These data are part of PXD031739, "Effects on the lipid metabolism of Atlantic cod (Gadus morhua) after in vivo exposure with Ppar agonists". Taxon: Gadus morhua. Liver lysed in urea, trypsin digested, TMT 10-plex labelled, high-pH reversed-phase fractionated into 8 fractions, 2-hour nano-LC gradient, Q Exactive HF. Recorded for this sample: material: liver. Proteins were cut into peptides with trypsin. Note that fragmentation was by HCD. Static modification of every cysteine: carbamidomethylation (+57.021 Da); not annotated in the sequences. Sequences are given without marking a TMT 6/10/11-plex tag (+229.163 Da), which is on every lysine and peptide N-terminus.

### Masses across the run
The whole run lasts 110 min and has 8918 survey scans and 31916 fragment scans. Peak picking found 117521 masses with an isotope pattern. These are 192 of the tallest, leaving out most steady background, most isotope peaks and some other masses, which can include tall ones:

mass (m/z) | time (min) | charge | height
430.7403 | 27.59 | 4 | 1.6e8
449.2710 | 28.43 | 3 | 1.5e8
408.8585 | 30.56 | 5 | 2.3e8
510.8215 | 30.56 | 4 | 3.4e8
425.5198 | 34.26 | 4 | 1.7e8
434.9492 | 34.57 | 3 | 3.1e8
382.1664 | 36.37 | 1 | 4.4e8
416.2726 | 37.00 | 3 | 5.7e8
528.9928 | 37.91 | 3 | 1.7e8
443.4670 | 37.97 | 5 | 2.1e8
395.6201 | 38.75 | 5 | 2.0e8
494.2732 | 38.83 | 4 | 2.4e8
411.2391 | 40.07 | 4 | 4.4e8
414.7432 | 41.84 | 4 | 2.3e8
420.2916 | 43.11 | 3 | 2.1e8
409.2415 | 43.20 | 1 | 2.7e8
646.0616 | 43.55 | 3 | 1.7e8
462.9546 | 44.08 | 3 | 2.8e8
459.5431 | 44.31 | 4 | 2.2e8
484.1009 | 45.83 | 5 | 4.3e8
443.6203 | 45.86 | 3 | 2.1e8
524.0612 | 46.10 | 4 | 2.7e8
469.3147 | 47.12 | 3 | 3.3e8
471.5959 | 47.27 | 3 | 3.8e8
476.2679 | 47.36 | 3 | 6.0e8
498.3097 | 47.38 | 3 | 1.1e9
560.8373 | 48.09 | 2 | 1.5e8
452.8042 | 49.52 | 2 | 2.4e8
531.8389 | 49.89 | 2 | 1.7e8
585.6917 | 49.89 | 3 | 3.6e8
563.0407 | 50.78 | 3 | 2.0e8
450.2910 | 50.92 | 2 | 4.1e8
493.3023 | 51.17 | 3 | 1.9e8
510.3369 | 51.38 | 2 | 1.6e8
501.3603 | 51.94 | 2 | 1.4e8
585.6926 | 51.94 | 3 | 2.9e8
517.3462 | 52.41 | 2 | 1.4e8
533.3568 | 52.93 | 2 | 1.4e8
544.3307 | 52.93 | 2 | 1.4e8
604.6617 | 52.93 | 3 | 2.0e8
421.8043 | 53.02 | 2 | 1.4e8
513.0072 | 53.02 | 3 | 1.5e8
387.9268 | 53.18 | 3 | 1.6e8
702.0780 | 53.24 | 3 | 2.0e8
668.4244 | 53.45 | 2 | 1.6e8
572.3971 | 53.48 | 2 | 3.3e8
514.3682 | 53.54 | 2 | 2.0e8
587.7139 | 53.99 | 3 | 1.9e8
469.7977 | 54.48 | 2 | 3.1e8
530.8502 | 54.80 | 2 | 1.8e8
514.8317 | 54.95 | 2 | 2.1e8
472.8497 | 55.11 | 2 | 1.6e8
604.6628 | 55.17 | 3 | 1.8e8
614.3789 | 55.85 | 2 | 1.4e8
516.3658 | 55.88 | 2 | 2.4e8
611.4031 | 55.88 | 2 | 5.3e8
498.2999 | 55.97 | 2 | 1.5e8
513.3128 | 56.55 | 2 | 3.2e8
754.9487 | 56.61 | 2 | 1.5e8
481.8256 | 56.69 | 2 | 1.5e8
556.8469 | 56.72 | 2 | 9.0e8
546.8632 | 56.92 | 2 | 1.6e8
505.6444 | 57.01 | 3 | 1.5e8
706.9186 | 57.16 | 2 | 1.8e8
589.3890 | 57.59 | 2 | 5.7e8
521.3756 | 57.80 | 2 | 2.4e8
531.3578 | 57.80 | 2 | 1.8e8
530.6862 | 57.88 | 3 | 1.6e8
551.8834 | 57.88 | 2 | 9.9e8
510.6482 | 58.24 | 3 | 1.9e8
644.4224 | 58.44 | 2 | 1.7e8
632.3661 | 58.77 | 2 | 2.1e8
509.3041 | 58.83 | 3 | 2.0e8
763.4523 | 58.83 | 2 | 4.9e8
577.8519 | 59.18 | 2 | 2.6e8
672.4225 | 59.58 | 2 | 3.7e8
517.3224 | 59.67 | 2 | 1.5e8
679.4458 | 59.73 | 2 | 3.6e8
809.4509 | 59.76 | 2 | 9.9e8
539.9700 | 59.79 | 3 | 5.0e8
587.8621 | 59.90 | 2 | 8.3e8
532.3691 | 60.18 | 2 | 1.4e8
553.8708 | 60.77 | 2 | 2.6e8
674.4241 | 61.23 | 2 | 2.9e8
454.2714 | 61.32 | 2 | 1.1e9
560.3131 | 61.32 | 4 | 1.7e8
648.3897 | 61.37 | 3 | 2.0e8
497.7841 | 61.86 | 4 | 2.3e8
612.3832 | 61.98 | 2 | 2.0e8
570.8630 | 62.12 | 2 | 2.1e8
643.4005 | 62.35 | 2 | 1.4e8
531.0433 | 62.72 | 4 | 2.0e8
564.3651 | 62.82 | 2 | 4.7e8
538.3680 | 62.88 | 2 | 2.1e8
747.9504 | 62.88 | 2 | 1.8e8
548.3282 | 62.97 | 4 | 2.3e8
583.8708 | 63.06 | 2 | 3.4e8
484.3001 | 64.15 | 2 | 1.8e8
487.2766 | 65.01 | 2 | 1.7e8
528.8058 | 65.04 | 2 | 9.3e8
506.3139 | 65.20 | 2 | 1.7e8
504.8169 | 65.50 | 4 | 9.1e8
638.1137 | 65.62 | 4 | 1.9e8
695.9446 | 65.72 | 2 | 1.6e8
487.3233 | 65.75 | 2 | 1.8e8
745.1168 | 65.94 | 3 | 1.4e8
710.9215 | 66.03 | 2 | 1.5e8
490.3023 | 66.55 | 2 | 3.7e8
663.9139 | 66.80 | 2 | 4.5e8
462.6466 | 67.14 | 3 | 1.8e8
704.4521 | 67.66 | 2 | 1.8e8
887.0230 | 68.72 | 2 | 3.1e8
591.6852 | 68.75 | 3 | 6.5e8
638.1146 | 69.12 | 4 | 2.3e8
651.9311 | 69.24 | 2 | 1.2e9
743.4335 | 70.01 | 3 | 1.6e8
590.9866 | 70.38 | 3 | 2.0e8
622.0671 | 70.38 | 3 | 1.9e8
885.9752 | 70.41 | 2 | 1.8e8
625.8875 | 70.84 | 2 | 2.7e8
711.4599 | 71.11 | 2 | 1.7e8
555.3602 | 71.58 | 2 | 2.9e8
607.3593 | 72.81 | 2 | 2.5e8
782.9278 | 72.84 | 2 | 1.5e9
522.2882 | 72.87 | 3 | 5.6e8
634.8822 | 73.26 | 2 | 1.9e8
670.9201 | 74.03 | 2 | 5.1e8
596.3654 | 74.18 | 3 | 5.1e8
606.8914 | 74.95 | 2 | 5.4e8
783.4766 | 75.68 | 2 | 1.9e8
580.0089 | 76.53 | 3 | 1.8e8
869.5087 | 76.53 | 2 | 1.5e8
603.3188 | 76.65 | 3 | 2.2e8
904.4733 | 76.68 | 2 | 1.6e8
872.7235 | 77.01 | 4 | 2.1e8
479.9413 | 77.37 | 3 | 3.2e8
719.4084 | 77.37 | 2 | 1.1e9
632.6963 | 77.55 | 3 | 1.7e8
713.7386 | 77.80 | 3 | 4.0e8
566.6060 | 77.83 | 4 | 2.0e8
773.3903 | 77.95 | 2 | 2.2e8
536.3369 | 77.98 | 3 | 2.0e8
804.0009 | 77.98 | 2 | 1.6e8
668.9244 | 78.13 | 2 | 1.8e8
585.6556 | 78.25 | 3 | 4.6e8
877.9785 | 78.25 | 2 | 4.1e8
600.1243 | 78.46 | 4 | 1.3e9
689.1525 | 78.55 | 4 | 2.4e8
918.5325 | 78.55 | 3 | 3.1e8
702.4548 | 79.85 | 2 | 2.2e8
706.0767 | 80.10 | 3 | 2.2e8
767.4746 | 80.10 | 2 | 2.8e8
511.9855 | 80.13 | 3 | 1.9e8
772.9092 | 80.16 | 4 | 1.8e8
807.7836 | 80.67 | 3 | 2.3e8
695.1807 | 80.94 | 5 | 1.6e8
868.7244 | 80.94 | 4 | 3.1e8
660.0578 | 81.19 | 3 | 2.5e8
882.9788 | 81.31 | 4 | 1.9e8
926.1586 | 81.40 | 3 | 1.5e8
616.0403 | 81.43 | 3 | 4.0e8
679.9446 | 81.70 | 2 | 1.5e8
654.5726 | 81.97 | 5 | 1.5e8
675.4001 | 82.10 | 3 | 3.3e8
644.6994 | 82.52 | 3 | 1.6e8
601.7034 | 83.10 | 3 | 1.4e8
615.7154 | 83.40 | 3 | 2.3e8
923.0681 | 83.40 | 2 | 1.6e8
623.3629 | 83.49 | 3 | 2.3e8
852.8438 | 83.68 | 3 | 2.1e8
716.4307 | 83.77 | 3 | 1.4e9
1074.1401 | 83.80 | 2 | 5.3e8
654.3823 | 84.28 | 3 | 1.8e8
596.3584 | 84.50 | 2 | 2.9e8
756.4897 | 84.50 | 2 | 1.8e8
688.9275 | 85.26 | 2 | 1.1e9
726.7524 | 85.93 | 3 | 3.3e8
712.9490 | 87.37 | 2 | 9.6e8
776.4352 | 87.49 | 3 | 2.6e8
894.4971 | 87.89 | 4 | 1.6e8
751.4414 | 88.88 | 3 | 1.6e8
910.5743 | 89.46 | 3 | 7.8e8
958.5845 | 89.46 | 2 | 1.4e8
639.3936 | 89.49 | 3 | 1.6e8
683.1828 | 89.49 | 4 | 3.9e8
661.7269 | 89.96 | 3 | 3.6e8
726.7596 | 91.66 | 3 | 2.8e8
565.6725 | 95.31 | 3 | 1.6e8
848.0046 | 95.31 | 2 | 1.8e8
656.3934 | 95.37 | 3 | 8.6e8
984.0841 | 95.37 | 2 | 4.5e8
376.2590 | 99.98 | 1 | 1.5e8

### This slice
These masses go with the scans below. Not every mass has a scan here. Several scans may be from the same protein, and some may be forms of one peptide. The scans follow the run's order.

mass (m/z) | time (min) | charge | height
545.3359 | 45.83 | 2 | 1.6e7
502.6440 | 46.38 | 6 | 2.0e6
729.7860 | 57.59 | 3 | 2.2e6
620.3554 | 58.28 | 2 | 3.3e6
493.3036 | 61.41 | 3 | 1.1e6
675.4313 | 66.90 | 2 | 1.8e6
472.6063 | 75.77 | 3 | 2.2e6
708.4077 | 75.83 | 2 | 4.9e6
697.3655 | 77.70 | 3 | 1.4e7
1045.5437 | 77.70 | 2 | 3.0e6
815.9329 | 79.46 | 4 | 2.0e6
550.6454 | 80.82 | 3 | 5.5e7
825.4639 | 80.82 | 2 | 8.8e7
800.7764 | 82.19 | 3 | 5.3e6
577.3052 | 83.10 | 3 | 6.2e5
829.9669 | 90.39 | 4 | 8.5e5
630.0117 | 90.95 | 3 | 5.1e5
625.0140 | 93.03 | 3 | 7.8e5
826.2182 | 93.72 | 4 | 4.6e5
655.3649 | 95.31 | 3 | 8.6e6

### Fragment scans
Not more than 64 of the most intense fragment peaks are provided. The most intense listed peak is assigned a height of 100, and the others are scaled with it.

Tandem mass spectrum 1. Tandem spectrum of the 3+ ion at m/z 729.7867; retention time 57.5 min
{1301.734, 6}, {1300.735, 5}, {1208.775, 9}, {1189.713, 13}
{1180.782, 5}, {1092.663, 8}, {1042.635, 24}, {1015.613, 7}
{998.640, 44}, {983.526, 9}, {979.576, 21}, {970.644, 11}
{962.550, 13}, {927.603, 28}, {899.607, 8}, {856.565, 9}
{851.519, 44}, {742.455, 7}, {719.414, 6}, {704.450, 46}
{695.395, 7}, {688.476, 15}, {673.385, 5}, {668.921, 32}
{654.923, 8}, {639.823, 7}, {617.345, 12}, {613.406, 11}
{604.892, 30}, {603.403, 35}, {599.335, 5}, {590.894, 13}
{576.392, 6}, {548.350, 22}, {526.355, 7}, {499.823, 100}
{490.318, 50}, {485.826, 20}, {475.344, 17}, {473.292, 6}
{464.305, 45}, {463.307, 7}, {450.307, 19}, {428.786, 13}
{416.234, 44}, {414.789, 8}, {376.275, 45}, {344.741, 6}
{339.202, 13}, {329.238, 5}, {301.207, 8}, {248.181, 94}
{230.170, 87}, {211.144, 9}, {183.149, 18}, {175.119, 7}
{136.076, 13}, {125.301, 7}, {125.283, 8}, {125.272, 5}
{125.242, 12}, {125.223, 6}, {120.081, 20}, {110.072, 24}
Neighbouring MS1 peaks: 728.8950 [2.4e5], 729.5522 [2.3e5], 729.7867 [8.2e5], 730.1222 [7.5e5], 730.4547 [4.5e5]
First choice: TKPAAAPIQFTLNK (99%)
From: Ribonucleoside-diphosphate reductase (LOC115561056, A0A8C4Z9T0)
Annotated peaks: 120.081 -> Imm-F, 183.149 -> int(PI-CO), 211.144 -> int(PI), 230.170 -> tag ion, 339.202 -> int(PIQ), 344.741 -> b_2(2+), 376.275 -> y_1, 428.786 -> b_4(2+), 464.305 -> b_5(2+), 473.292 -> y_2-NH3, 490.318 -> y_2, 499.823 -> b_6(2+), 526.355 -> int(KPA), 548.350 -> b_7(2+), 603.403 -> y_3, 604.892 -> b_8(2+), 668.921 -> b_9(2+), 688.476 -> b_2, 704.450 -> y_4, 742.455 -> b_10(2+), 851.519 -> y_5, 856.565 -> b_4, 899.607 -> a_5, 927.603 -> b_5, 962.550 -> y_6-NH3, 970.644 -> a_6, 979.576 -> y_6, 998.640 -> b_6, 1092.663 -> y_7, 1180.782 -> a_8, 1189.713 -> y_8, 1208.775 -> b_8

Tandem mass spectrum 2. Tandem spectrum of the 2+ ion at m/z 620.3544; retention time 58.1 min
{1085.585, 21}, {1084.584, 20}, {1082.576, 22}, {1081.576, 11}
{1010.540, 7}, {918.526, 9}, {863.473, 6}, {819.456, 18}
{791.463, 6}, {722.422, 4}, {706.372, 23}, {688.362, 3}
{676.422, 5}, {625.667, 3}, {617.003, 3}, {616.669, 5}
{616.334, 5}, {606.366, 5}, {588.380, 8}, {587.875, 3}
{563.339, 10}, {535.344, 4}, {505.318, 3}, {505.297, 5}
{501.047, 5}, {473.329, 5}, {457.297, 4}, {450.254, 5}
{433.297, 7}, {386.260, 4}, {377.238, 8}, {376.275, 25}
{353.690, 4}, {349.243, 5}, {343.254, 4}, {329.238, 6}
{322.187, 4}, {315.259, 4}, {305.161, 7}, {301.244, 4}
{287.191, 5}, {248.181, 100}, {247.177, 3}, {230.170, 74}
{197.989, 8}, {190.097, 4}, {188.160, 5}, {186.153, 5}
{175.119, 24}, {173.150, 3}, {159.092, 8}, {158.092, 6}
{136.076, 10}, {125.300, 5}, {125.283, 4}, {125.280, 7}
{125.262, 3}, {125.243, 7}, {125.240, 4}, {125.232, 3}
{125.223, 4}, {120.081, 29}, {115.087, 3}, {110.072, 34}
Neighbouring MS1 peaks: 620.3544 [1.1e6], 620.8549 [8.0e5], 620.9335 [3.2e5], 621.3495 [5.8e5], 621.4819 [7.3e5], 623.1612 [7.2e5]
First choice: FQNSIVFR (99%)
From: Inositol oxygenase (MIOX, A0A8C5BNA0)
Annotated peaks: 120.081 -> Imm-F, 158.092 -> y_1-NH3, 175.119 -> y_1, 230.170 -> tag ion, 305.161 -> y_2-NH3, 322.187 -> y_2, 349.243 -> a_1, 377.238 -> b_1, 505.297 -> b_2, 688.362 -> b_4-H2O, 706.372 -> b_4, 791.463 -> a_5, 819.456 -> b_5, 863.473 -> y_7, 918.526 -> b_6

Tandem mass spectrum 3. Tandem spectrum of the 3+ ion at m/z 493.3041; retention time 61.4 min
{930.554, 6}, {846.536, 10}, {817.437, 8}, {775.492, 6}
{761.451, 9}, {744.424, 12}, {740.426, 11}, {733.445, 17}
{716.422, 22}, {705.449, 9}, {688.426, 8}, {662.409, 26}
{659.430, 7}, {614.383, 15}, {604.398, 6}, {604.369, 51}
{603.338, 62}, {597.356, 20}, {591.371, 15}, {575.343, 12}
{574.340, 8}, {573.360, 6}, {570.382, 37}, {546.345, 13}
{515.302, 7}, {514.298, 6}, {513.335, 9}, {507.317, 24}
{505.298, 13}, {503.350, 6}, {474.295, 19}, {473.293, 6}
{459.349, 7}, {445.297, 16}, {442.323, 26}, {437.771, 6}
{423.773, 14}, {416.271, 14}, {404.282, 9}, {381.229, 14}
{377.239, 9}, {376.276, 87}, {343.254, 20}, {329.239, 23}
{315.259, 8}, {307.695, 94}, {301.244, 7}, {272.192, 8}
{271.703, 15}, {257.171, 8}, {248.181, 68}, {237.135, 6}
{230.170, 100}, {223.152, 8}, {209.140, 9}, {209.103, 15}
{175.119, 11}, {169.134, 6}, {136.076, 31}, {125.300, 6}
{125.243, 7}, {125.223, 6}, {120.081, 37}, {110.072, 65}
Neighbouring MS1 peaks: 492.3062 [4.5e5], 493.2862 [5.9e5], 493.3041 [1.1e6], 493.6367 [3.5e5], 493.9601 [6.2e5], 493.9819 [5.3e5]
First choice: RLDFLPMK (98%)
From: Zinc finger, AN1-type domain 2A (zfand2a, A0A8C5F4U9)
Annotated peaks: 120.081 -> Imm-F, 230.170 -> tag ion, 307.695 -> b_3(2+), 376.276 -> y_1, 381.229 -> b_4(2+), 437.771 -> b_5(2+), 507.317 -> y_2, 597.356 -> b_3-NH3, 604.369 -> y_3, 614.383 -> b_3, 744.424 -> b_4-NH3, 761.451 -> b_4

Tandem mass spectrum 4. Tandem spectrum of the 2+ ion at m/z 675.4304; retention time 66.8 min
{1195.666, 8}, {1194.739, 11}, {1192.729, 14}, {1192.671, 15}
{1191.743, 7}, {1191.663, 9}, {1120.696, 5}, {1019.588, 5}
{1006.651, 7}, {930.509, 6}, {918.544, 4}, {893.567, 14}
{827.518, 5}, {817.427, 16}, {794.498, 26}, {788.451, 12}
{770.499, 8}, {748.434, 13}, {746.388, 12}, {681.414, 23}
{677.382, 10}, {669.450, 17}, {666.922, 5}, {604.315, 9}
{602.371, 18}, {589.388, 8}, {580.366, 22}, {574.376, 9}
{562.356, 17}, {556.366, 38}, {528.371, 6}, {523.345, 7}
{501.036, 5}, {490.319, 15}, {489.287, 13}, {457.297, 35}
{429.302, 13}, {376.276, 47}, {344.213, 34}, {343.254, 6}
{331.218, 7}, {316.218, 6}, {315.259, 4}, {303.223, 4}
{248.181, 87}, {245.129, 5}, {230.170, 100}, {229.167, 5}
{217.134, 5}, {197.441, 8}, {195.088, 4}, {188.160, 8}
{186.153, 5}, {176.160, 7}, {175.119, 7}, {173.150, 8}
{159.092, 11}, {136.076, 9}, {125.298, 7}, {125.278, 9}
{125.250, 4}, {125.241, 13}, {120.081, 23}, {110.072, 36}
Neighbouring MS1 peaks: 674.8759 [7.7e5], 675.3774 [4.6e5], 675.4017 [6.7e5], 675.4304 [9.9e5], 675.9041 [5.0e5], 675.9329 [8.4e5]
First choice: NLVLTGFK (99%)
From: SUMO-activating enzyme subunit 2 (A0A8C5BNS8)
Annotated peaks: 120.081 -> Imm-F, 230.170 -> tag ion, 316.218 -> a_1, 344.213 -> b_1, 376.276 -> y_1, 429.302 -> a_2, 457.297 -> b_2, 523.345 -> y_2, 528.371 -> a_3, 556.366 -> b_3, 562.356 -> y_3-H2O, 580.366 -> y_3, 666.922 -> precursor-NH3(2+), 669.450 -> b_4, 681.414 -> y_4, 770.499 -> b_5, 794.498 -> y_5, 827.518 -> b_6, 893.567 -> y_6, 1006.651 -> y_7

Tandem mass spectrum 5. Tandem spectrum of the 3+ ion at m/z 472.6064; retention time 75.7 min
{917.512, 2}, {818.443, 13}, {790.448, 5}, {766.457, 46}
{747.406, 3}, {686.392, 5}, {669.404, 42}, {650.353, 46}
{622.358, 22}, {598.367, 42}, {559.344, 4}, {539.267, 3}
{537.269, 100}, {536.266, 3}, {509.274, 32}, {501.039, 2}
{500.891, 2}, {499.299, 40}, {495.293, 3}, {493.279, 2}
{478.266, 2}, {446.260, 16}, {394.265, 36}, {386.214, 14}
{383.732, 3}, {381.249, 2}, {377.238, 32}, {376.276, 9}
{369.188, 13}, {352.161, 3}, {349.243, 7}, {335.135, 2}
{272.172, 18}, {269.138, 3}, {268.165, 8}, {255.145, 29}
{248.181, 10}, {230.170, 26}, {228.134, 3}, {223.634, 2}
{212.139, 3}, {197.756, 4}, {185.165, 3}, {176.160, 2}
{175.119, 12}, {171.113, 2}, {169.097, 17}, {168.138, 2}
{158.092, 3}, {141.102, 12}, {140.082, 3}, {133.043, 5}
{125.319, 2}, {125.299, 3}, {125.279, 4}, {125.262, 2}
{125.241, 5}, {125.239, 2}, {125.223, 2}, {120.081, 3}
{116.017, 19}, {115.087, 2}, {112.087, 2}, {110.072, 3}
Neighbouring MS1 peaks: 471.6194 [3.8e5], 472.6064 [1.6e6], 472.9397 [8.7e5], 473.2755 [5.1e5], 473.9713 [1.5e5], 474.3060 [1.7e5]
First choice: FCLPAVLNPR (99%)
From: von Willebrand factor A domain-containing protein 5A-like (A0A8C4YX55)
Annotated peaks: 112.087 -> Imm-R-NH3, 120.081 -> Imm-F, 133.043 -> Imm-C(cam), 141.102 -> int(PA-CO), 158.092 -> y_1-NH3, 169.097 -> int(PA), 171.113 -> int(AV), 175.119 -> y_1, 228.134 -> int(LN), 230.170 -> tag ion, 255.145 -> y_2-NH3, 268.165 -> int(PAV), 272.172 -> y_2, 349.243 -> a_1, 369.188 -> y_3-NH3, 377.238 -> b_1, 381.249 -> int(LPAV), 383.732 -> y_7(2+), 386.214 -> y_3, 495.293 -> int(PAVLN), 499.299 -> y_4, 509.274 -> a_2, 537.269 -> b_2, 598.367 -> y_5, 622.358 -> a_3, 650.353 -> b_3, 669.404 -> y_6, 747.406 -> b_4, 766.457 -> y_7, 790.448 -> a_5, 818.443 -> b_5, 917.512 -> b_6

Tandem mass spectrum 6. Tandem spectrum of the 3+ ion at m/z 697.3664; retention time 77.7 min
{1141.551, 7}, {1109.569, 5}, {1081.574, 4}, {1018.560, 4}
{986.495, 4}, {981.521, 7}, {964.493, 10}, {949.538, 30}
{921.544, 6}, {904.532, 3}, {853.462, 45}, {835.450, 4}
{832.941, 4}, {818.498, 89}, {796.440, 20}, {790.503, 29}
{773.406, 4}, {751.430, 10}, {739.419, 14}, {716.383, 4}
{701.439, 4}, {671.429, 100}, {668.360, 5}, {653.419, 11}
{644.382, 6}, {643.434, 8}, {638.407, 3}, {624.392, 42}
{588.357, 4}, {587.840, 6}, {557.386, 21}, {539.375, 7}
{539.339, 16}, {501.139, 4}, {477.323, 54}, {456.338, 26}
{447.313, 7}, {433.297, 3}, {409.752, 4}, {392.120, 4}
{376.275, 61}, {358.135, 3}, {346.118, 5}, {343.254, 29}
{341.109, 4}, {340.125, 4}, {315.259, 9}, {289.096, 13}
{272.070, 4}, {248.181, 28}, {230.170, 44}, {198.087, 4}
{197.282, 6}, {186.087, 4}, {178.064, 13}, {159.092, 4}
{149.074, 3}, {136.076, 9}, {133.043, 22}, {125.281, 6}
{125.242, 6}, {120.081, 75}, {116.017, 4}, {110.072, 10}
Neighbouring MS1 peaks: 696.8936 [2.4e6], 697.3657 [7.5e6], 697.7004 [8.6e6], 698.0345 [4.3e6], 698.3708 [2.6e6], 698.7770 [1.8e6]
First choice: IITNFMCQGGDFTK (99%)
From: Peptidyl-prolyl cis-trans isomerase (LOC115531931, A0A8C4ZXA3)
Annotated peaks: 120.081 -> Imm-F, 133.043 -> Imm-C(cam), 186.087 -> int(QG), 230.170 -> tag ion, 289.096 -> int(CQ), 315.259 -> a_1, 343.254 -> b_1, 346.118 -> int(CQG), 358.135 -> int(QGGD), 376.275 -> y_1, 456.338 -> b_2, 477.323 -> y_2, 539.375 -> b_3-H2O, 557.386 -> b_3, 624.392 -> y_3, 643.434 -> a_4, 653.419 -> b_4-H2O, 671.429 -> b_4, 739.419 -> y_4, 790.503 -> a_5, 796.440 -> y_5, 818.498 -> b_5, 835.450 -> y_6-H2O, 853.462 -> y_6, 921.544 -> a_6, 949.538 -> b_6, 964.493 -> y_7-NH3, 981.521 -> y_7, 1081.574 -> a_7, 1109.569 -> b_7, 1141.551 -> y_8

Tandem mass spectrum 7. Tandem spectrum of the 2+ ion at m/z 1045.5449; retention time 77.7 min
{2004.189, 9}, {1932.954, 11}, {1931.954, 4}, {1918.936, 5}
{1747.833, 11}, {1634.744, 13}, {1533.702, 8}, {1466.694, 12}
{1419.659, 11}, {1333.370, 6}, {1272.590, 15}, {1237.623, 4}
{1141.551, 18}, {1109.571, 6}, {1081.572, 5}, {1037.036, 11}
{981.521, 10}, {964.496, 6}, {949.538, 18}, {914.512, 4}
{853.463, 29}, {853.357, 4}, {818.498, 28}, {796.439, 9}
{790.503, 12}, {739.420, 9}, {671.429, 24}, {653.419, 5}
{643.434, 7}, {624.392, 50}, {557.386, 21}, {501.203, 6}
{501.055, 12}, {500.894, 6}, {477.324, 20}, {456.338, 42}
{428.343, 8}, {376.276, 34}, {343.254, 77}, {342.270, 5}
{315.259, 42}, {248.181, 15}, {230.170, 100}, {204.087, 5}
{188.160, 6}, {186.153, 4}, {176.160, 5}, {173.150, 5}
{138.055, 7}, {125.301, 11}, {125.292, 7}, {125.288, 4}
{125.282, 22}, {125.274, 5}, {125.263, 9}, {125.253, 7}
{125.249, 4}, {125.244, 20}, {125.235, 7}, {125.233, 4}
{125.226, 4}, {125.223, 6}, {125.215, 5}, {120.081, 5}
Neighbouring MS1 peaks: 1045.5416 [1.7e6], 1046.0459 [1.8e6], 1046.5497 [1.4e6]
The same neutral mass as scan 6, in a different charge state and at about the same time. Recurring here: that scan's y_1, y_2, y_3, y_4, y_5, y_6, y_7 and y_8.
First choice: IITNFMCQGGDFTK (99%)
From: Peptidyl-prolyl cis-trans isomerase (LOC115531931, A0A8C4ZXA3)
Annotated peaks: 120.081 -> Imm-F, 230.170 -> tag ion, 315.259 -> a_1, 343.254 -> b_1, 376.276 -> y_1, 428.343 -> a_2, 456.338 -> b_2, 477.324 -> y_2, 557.386 -> b_3, 624.392 -> y_3, 643.434 -> a_4, 653.419 -> b_4-H2O, 671.429 -> b_4, 739.420 -> y_4, 790.503 -> a_5, 796.439 -> y_5, 818.498 -> b_5, 853.463 -> y_6, 949.538 -> b_6, 964.496 -> y_7-NH3, 981.521 -> y_7, 1037.036 -> precursor-NH3(2+), 1081.572 -> a_7, 1109.571 -> b_7, 1141.551 -> y_8, 1237.623 -> b_8, 1272.590 -> y_9, 1419.659 -> y_10, 1466.694 -> b_11, 1533.702 -> y_11, 1634.744 -> y_12, 1747.833 -> y_13

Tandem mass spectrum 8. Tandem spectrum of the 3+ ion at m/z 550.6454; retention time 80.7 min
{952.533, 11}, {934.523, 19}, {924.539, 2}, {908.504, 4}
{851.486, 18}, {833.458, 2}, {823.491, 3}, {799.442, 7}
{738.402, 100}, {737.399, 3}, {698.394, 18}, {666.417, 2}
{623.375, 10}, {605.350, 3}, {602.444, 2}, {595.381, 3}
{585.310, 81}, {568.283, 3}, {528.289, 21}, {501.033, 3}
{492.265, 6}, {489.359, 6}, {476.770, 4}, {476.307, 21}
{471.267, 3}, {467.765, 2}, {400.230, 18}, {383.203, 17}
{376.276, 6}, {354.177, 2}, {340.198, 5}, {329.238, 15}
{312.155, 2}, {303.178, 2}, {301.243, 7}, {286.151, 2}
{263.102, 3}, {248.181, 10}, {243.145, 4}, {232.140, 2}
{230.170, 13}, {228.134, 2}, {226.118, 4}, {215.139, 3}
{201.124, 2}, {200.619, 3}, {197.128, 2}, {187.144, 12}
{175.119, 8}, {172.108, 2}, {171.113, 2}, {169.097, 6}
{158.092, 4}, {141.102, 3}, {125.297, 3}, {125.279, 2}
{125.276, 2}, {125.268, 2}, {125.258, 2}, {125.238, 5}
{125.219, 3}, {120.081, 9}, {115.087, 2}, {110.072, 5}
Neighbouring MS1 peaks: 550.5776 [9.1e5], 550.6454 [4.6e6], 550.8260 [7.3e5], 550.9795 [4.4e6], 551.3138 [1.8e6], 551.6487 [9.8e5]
First choice: VFFDITIGGAPAGR (99%)
From: Peptidyl-prolyl cis-trans isomerase (LOC115531931, A0A8C4ZXA3)
Annotated peaks: 120.081 -> Imm-F, 141.102 -> int(AP-CO), 158.092 -> y_1-NH3, 169.097 -> int(AP), 171.113 -> int(IG), 175.119 -> y_1, 187.144 -> int(IT-CO), 197.128 -> int(IT-H2O), 200.619 -> y_4(2+), 215.139 -> int(IT), 226.118 -> int(GAP), 228.134 -> int(IGG), 230.170 -> tag ion, 232.140 -> y_2, 263.102 -> int(FD), 286.151 -> y_3-NH3, 301.243 -> a_1, 303.178 -> y_3, 329.238 -> b_1, 383.203 -> y_4-NH3, 400.230 -> y_4, 471.267 -> y_5, 476.307 -> b_2, 528.289 -> y_6, 568.283 -> y_7-NH3, 585.310 -> y_7, 595.381 -> a_3, 623.375 -> b_3, 698.394 -> y_8, 738.402 -> b_4, 799.442 -> y_9, 823.491 -> a_5, 851.486 -> b_5, 924.539 -> a_6, 934.523 -> b_6-H2O, 952.533 -> b_6

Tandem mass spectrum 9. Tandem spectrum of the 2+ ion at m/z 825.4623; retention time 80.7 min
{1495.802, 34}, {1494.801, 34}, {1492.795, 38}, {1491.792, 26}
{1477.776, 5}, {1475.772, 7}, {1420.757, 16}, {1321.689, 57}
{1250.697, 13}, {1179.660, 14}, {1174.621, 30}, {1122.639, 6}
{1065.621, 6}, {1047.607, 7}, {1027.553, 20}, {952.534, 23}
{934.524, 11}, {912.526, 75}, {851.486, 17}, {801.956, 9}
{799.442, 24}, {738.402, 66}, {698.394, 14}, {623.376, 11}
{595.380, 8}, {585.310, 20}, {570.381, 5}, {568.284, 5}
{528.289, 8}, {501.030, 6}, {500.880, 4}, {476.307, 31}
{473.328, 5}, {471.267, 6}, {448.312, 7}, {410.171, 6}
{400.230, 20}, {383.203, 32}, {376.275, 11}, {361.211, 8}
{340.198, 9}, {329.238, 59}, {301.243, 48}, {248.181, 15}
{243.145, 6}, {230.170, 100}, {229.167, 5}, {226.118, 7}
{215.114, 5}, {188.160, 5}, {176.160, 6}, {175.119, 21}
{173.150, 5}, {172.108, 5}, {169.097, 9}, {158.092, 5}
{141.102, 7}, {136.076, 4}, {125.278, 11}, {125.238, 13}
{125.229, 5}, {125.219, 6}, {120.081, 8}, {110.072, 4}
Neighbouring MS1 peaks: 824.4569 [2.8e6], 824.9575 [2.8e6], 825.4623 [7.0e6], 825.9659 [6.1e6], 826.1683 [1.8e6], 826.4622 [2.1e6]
The same neutral mass as scan 8, at another charge and at about the same time. Recurring here: that scan's b_6, y_1, y_4, y_5, y_6, y_7, y_8 and y_9.
First choice: VFFDITIGGAPAGR (99%)
From: Peptidyl-prolyl cis-trans isomerase (LOC115531931, A0A8C4ZXA3)
Annotated peaks: 120.081 -> Imm-F, 141.102 -> int(AP-CO), 158.092 -> y_1-NH3, 169.097 -> int(AP), 175.119 -> y_1, 215.114 -> y_2-NH3, 226.118 -> int(GAP), 230.170 -> tag ion, 301.243 -> a_1, 329.238 -> b_1, 383.203 -> y_4-NH3, 400.230 -> y_4, 410.171 -> int(FFD), 448.312 -> a_2, 471.267 -> y_5, 476.307 -> b_2, 528.289 -> y_6, 568.284 -> y_7-NH3, 585.310 -> y_7, 595.380 -> a_3, 623.376 -> b_3, 698.394 -> y_8, 738.402 -> b_4, 799.442 -> y_9, 851.486 -> b_5, 912.526 -> y_10, 934.524 -> b_6-H2O, 952.534 -> b_6, 1027.553 -> y_11, 1047.607 -> b_7-H2O, 1065.621 -> b_7, 1122.639 -> b_8, 1174.621 -> y_12, 1179.660 -> b_9, 1250.697 -> b_10, 1321.689 -> y_13

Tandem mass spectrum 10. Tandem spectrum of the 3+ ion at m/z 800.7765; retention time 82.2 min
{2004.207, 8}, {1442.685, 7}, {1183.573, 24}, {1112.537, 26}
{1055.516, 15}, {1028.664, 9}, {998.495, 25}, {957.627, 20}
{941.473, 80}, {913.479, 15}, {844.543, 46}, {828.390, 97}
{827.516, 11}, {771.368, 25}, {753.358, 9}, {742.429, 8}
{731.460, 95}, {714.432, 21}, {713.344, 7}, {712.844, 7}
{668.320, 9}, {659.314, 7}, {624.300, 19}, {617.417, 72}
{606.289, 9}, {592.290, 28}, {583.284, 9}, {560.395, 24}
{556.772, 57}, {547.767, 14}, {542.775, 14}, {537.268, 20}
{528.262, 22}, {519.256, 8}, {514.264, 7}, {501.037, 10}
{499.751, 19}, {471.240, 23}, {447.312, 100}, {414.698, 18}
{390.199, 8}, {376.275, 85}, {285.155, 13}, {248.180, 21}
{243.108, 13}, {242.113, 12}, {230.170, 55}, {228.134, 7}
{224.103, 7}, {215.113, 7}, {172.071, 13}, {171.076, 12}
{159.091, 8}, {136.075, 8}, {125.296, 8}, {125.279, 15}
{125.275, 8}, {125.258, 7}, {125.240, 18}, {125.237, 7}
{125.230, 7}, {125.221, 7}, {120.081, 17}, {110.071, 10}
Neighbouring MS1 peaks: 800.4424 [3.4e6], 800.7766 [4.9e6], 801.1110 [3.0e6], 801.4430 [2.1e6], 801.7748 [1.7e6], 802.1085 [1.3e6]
First choice: CFSFGIGGGASTALINGLAK via the M+1 peak (99%)
From: von Willebrand factor A domain-containing protein 5A-like (A0A8C4YX55)
Annotated peaks: 120.081 -> Imm-F, 172.071 -> int(NG), 228.134 -> int(IN), 230.170 -> tag ion, 243.108 -> int(GGGA), 285.155 -> int(ING), 376.275 -> y_1, 390.199 -> b_1, 447.312 -> y_2, 519.256 -> b_2-H2O, 537.268 -> b_2, 560.395 -> y_3, 606.289 -> b_3-H2O, 617.417 -> y_4, 624.300 -> b_3, 714.432 -> y_5-NH3, 731.460 -> y_5, 753.358 -> b_4-H2O, 771.368 -> b_4, 827.516 -> y_6-NH3, 828.390 -> b_5, 844.543 -> y_6, 913.479 -> a_6, 941.473 -> b_6, 957.627 -> y_7, 998.495 -> b_7, 1028.664 -> y_8, 1055.516 -> b_8, 1112.537 -> b_9, 1183.573 -> b_10, 1442.685 -> b_13

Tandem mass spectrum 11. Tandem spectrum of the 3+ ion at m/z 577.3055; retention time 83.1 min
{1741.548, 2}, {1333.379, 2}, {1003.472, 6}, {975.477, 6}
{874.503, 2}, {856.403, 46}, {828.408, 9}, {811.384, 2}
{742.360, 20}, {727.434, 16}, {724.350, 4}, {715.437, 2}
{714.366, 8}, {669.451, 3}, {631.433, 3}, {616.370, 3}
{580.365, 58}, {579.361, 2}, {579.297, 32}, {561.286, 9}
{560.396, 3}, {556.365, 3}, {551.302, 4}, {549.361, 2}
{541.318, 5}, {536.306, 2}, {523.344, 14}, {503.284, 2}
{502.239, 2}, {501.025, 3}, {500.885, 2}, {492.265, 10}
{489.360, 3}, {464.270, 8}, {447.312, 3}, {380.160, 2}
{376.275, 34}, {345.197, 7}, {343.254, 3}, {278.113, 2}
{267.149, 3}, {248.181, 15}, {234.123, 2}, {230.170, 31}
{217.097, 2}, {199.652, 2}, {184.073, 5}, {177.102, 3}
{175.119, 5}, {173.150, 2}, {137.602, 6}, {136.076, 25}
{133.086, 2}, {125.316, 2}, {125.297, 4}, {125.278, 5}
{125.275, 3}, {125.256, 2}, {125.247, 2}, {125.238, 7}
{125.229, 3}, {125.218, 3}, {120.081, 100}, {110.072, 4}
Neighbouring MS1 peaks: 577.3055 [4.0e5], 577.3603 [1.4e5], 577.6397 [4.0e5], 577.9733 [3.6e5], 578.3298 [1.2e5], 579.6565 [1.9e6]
First choice: DFSYNFFGFK (99%)
From: Ribonucleoside-diphosphate reductase (LOC115561056, A0A8C4Z9T0)
Annotated peaks: 120.081 -> Imm-F, 136.076 -> Imm-Y, 230.170 -> tag ion, 278.113 -> int(YN), 345.197 -> b_1, 376.275 -> y_1, 464.270 -> a_2, 492.265 -> b_2, 523.344 -> y_2, 551.302 -> a_3, 561.286 -> b_3-H2O, 579.297 -> b_3, 580.365 -> y_3, 714.366 -> a_4, 724.350 -> b_4-H2O, 727.434 -> y_4, 742.360 -> b_4, 828.408 -> a_5, 856.403 -> b_5, 874.503 -> y_5, 975.477 -> a_6, 1003.472 -> b_6

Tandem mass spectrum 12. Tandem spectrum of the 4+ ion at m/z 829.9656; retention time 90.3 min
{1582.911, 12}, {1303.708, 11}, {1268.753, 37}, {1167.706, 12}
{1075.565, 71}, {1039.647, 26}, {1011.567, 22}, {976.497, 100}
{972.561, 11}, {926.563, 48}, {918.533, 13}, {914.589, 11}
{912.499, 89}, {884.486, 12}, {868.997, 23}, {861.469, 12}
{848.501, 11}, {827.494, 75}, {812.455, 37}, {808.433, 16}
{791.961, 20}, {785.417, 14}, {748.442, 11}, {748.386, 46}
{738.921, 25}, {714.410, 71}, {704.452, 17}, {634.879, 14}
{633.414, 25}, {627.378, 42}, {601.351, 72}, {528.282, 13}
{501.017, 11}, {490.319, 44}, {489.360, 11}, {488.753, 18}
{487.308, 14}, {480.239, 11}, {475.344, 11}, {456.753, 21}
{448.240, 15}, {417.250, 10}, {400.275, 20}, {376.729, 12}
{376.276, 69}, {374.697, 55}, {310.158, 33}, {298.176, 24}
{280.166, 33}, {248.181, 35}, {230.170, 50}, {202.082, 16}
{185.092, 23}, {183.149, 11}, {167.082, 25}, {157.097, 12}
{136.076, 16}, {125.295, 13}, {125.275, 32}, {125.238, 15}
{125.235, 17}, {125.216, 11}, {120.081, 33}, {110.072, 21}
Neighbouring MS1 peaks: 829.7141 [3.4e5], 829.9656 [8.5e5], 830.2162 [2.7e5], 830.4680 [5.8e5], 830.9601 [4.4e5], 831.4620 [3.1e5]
First choice: GISNM(ox)LDVPSLFTLSNITQLVLSHNK via the M+1 peak (99%)
From: Ras suppressor protein 1 (RSU1, A0A8C5B3H7)
Annotated peaks: 110.072 -> Imm-H, 120.081 -> Imm-F, 157.097 -> int(PS-CO), 167.082 -> int(PS-H2O), 185.092 -> int(PS), 202.082 -> int(SN), 230.170 -> tag ion, 280.166 -> int(PSL-H2O), 298.176 -> int(PSL), 376.276 -> y_1, 400.275 -> b_2, 487.308 -> b_3, 490.319 -> y_2, 601.351 -> b_4, 627.378 -> y_3, 634.879 -> y_9(2+), 714.410 -> y_4, 748.386 -> b_5, 748.442 -> y_11(2+), 791.961 -> y_12(2+), 827.494 -> y_5, 848.501 -> y_13(2+), 861.469 -> b_6, 912.499 -> b_7-CH4SO, 926.563 -> y_6, 972.561 -> y_15(2+), 976.497 -> b_7, 1011.567 -> b_8-CH4SO, 1039.647 -> y_7, 1075.565 -> b_8, 1167.706 -> y_8, 1268.753 -> y_9, 1582.911 -> y_12

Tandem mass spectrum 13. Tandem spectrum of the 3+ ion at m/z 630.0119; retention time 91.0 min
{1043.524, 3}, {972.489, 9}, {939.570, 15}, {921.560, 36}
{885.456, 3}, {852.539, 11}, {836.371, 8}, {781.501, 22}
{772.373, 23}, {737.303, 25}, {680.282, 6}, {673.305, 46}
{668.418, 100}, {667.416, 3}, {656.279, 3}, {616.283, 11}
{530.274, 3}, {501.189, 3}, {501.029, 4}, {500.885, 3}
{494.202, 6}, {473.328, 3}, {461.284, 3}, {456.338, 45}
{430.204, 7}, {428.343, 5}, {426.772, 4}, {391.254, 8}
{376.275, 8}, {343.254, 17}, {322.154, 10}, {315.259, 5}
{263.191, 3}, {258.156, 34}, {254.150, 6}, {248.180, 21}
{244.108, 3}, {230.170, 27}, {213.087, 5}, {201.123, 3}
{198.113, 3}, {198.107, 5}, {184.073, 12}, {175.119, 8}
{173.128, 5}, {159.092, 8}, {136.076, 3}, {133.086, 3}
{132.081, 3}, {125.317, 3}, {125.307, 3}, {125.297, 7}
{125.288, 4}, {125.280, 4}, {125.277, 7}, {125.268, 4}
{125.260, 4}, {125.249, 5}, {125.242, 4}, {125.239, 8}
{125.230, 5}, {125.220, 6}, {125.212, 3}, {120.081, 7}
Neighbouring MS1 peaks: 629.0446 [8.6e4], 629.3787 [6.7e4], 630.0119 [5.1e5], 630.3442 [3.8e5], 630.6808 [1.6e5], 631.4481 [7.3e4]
First choice: LIPDIASLVGWGDM(ox)R (99%)
From: Tumor necrosis factor receptor superfamily member 6 (A0A8C5CV41)
Annotated peaks: 159.092 -> Imm-W, 173.128 -> int(SL-CO), 175.119 -> y_1, 201.123 -> int(SL), 213.087 -> int(PD), 230.170 -> tag ion, 244.108 -> int(GW), 258.156 -> y_2-CH4SO, 315.259 -> a_1, 322.154 -> y_2, 343.254 -> b_1, 428.343 -> a_2, 430.204 -> y_4-CH4SO, 456.338 -> b_2, 494.202 -> y_4, 616.283 -> y_5-CH4SO, 668.418 -> b_4, 673.305 -> y_6-CH4SO, 680.282 -> y_5, 737.303 -> y_6, 772.373 -> y_7-CH4SO, 781.501 -> b_5, 836.371 -> y_7, 852.539 -> b_6, 885.456 -> y_8-CH4SO, 921.560 -> b_7-H2O, 939.570 -> b_7, 972.489 -> y_9-CH4SO, 1043.524 -> y_10-CH4SO

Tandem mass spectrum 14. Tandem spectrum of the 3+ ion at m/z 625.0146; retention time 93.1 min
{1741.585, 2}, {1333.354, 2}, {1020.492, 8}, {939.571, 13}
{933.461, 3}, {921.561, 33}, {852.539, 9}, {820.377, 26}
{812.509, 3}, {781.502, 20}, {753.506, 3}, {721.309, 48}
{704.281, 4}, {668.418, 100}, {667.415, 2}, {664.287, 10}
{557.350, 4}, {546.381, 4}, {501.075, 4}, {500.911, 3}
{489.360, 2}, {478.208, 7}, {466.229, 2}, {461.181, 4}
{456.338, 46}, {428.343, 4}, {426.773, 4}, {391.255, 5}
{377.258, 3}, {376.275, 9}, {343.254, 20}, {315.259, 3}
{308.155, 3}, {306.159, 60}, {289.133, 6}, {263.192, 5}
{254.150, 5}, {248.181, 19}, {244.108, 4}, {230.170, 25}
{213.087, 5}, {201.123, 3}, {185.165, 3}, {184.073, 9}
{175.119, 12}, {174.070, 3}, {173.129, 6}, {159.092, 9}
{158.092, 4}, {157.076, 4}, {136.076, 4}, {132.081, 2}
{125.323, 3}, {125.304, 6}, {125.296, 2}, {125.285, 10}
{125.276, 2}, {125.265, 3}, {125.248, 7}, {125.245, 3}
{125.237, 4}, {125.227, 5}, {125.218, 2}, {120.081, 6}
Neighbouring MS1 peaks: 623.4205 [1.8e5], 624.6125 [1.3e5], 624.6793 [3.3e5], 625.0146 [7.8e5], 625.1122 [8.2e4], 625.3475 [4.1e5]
First choice: LIPDIASLVGWGDMR via the M+1 peak (99%)
From: Tumor necrosis factor receptor superfamily member 6 (A0A8C5CV41)
Annotated peaks: 158.092 -> y_1-NH3, 159.092 -> Imm-W, 173.129 -> int(SL-CO), 175.119 -> y_1, 201.123 -> int(SL), 213.087 -> int(PD), 230.170 -> tag ion, 244.108 -> int(GW), 289.133 -> y_2-NH3, 306.159 -> y_2, 315.259 -> a_1, 343.254 -> b_1, 428.343 -> a_2, 456.338 -> b_2, 461.181 -> y_4-NH3, 478.208 -> y_4, 664.287 -> y_5, 668.418 -> b_4, 704.281 -> y_6-NH3, 721.309 -> y_6, 753.506 -> a_5, 781.502 -> b_5, 820.377 -> y_7, 852.539 -> b_6, 921.561 -> b_7-H2O, 933.461 -> y_8, 939.571 -> b_7, 1020.492 -> y_9

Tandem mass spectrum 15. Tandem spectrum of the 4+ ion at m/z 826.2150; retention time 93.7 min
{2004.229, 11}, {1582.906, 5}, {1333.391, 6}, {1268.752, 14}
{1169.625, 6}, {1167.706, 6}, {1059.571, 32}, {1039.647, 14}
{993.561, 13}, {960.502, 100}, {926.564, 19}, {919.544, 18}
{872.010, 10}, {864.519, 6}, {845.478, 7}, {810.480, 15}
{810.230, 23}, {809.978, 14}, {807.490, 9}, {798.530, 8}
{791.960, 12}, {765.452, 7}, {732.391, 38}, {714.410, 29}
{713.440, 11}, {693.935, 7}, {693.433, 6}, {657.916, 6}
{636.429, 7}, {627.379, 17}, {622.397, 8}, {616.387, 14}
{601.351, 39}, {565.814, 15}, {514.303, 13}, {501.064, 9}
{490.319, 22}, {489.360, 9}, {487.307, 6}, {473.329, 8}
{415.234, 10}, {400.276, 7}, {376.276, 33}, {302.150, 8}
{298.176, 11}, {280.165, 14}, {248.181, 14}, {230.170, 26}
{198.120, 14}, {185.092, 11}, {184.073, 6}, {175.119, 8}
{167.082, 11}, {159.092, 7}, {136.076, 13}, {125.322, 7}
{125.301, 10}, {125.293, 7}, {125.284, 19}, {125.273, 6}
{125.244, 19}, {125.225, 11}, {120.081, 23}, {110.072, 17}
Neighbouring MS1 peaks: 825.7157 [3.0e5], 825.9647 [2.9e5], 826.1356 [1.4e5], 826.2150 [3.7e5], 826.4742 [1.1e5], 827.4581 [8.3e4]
First choice: GISNMLDVPSLFTLSNITQLVLSHNK via the M+2 peak (98%)
From: Ras suppressor protein 1 (RSU1, A0A8C5B3H7)
Annotated peaks: 110.072 -> Imm-H, 120.081 -> Imm-F, 167.082 -> int(PS-H2O), 185.092 -> int(PS), 230.170 -> tag ion, 280.165 -> int(PSL-H2O), 298.176 -> int(PSL), 376.276 -> y_1, 400.276 -> b_2, 487.307 -> b_3, 490.319 -> y_2, 601.351 -> b_4, 627.379 -> y_3, 714.410 -> y_4, 732.391 -> b_5, 791.960 -> y_12(2+), 845.478 -> b_6, 926.564 -> y_6, 960.502 -> b_7, 1039.647 -> y_7, 1059.571 -> b_8, 1167.706 -> y_8, 1268.752 -> y_9, 1582.906 -> y_12

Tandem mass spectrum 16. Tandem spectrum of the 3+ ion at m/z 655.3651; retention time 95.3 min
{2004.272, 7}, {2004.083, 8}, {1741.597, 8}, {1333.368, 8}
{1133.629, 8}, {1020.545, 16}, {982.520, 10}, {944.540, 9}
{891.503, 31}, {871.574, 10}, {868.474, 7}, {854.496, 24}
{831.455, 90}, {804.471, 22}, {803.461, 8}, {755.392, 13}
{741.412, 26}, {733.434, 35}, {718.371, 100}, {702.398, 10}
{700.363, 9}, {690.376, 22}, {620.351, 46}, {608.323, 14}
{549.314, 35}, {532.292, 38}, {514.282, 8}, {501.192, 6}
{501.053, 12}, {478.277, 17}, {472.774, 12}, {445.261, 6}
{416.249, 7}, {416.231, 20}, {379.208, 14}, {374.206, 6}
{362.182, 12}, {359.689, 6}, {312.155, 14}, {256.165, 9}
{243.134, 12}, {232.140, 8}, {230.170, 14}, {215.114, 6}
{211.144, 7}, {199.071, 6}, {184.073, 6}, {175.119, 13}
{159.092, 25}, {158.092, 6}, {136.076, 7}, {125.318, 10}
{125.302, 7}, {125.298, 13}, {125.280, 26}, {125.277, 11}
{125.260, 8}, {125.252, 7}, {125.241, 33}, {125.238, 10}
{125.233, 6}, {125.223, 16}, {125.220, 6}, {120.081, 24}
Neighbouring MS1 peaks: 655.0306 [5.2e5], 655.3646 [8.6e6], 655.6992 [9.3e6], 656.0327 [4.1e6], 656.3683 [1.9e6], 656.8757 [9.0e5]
First choice: ASGSWLLESALAAVFGR (99%)
From: von Willebrand factor A domain-containing protein 5A-like (A0A8C4YX55)
Annotated peaks: 120.081 -> Imm-F, 158.092 -> y_1-NH3, 159.092 -> Imm-W, 175.119 -> y_1, 215.114 -> y_2-NH3, 230.170 -> tag ion, 232.140 -> y_2, 243.134 -> int(LE), 256.165 -> int(ALA), 362.182 -> y_3-NH3, 379.208 -> y_3, 445.261 -> b_3, 478.277 -> y_4, 514.282 -> b_4-H2O, 532.292 -> b_4, 549.314 -> y_5, 620.351 -> y_6, 690.376 -> a_5, 700.363 -> b_5-H2O, 718.371 -> b_5, 733.434 -> y_7, 803.461 -> a_6, 804.471 -> y_8, 831.455 -> b_6, 891.503 -> y_9, 944.540 -> b_7, 1020.545 -> y_10, 1133.629 -> y_11

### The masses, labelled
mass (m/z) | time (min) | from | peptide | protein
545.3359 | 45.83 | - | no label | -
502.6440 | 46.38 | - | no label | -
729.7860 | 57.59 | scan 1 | TKPAAAPIQFTLNK | Ribonucleoside-diphosphate reductase (A0A8C4Z9T0)
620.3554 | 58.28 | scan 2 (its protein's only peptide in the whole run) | FQNSIVFR | MIOX (rests on one peptide)
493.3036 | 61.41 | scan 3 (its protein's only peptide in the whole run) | RLDFLPMK | zfand2a (rests on one peptide)
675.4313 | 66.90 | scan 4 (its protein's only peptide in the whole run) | NLVLTGFK | SUMO-activating enzyme subunit 2 (A0A8C5BNS8) (rests on one peptide)
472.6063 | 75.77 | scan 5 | FCLPAVLNPR | von Willebrand factor A domain-containing protein 5A-like (A0A8C4YX55)
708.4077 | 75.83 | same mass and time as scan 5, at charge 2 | FCLPAVLNPR | von Willebrand factor A domain-containing protein 5A-like (A0A8C4YX55)
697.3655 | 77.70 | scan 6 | IITNFMCQGGDFTK | Peptidyl-prolyl cis-trans isomerase (A0A8C4ZXA3)
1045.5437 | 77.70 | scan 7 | IITNFMCQGGDFTK | Peptidyl-prolyl cis-trans isomerase (A0A8C4ZXA3)
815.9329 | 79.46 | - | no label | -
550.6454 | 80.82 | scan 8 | VFFDITIGGAPAGR | Peptidyl-prolyl cis-trans isomerase (A0A8C4ZXA3)
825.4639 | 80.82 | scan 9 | VFFDITIGGAPAGR | Peptidyl-prolyl cis-trans isomerase (A0A8C4ZXA3)
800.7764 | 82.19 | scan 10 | CFSFGIGGGASTALINGLAK via the M+1 peak | von Willebrand factor A domain-containing protein 5A-like (A0A8C4YX55)
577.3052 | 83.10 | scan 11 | DFSYNFFGFK | Ribonucleoside-diphosphate reductase (A0A8C4Z9T0)
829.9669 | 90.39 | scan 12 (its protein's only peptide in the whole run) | GISNM(ox)LDVPSLFTLSNITQLVLSHNK via the M+1 peak | RSU1 (rests on one peptide)
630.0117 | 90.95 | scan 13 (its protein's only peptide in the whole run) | LIPDIASLVGWGDM(ox)R | Tumor necrosis factor receptor superfamily member 6 (A0A8C5CV41) (rests on one peptide)
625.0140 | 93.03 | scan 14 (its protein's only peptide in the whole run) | LIPDIASLVGWGDMR via the M+1 peak | Tumor necrosis factor receptor superfamily member 6 (A0A8C5CV41) (rests on one peptide)
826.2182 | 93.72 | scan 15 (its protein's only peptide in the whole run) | GISNMLDVPSLFTLSNITQLVLSHNK via the M+2 peak | RSU1 (rests on one peptide)
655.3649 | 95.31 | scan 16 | ASGSWLLESALAAVFGR | von Willebrand factor A domain-containing protein 5A-like (A0A8C4YX55)

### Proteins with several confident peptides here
- Scans 1 and 11: 2 peptides of Ribonucleoside-diphosphate reductase (LOC115561056, A0A8C4Z9T0). These scans cover residues 140-149 and 741-754 of its 792 residues.
- Scans 5, 10 and 16: 3 peptides of von Willebrand factor A domain-containing protein 5A-like (A0A8C4YX55). These scans cover residues 143-152, 420-439 and 716-732 of its 816 residues.
- Scans 6, 7, 8 and 9: 2 peptides of Peptidyl-prolyl cis-trans isomerase (LOC115531931, A0A8C4ZXA3). These scans cover residues 6-19 and 56-69 of its 164 residues.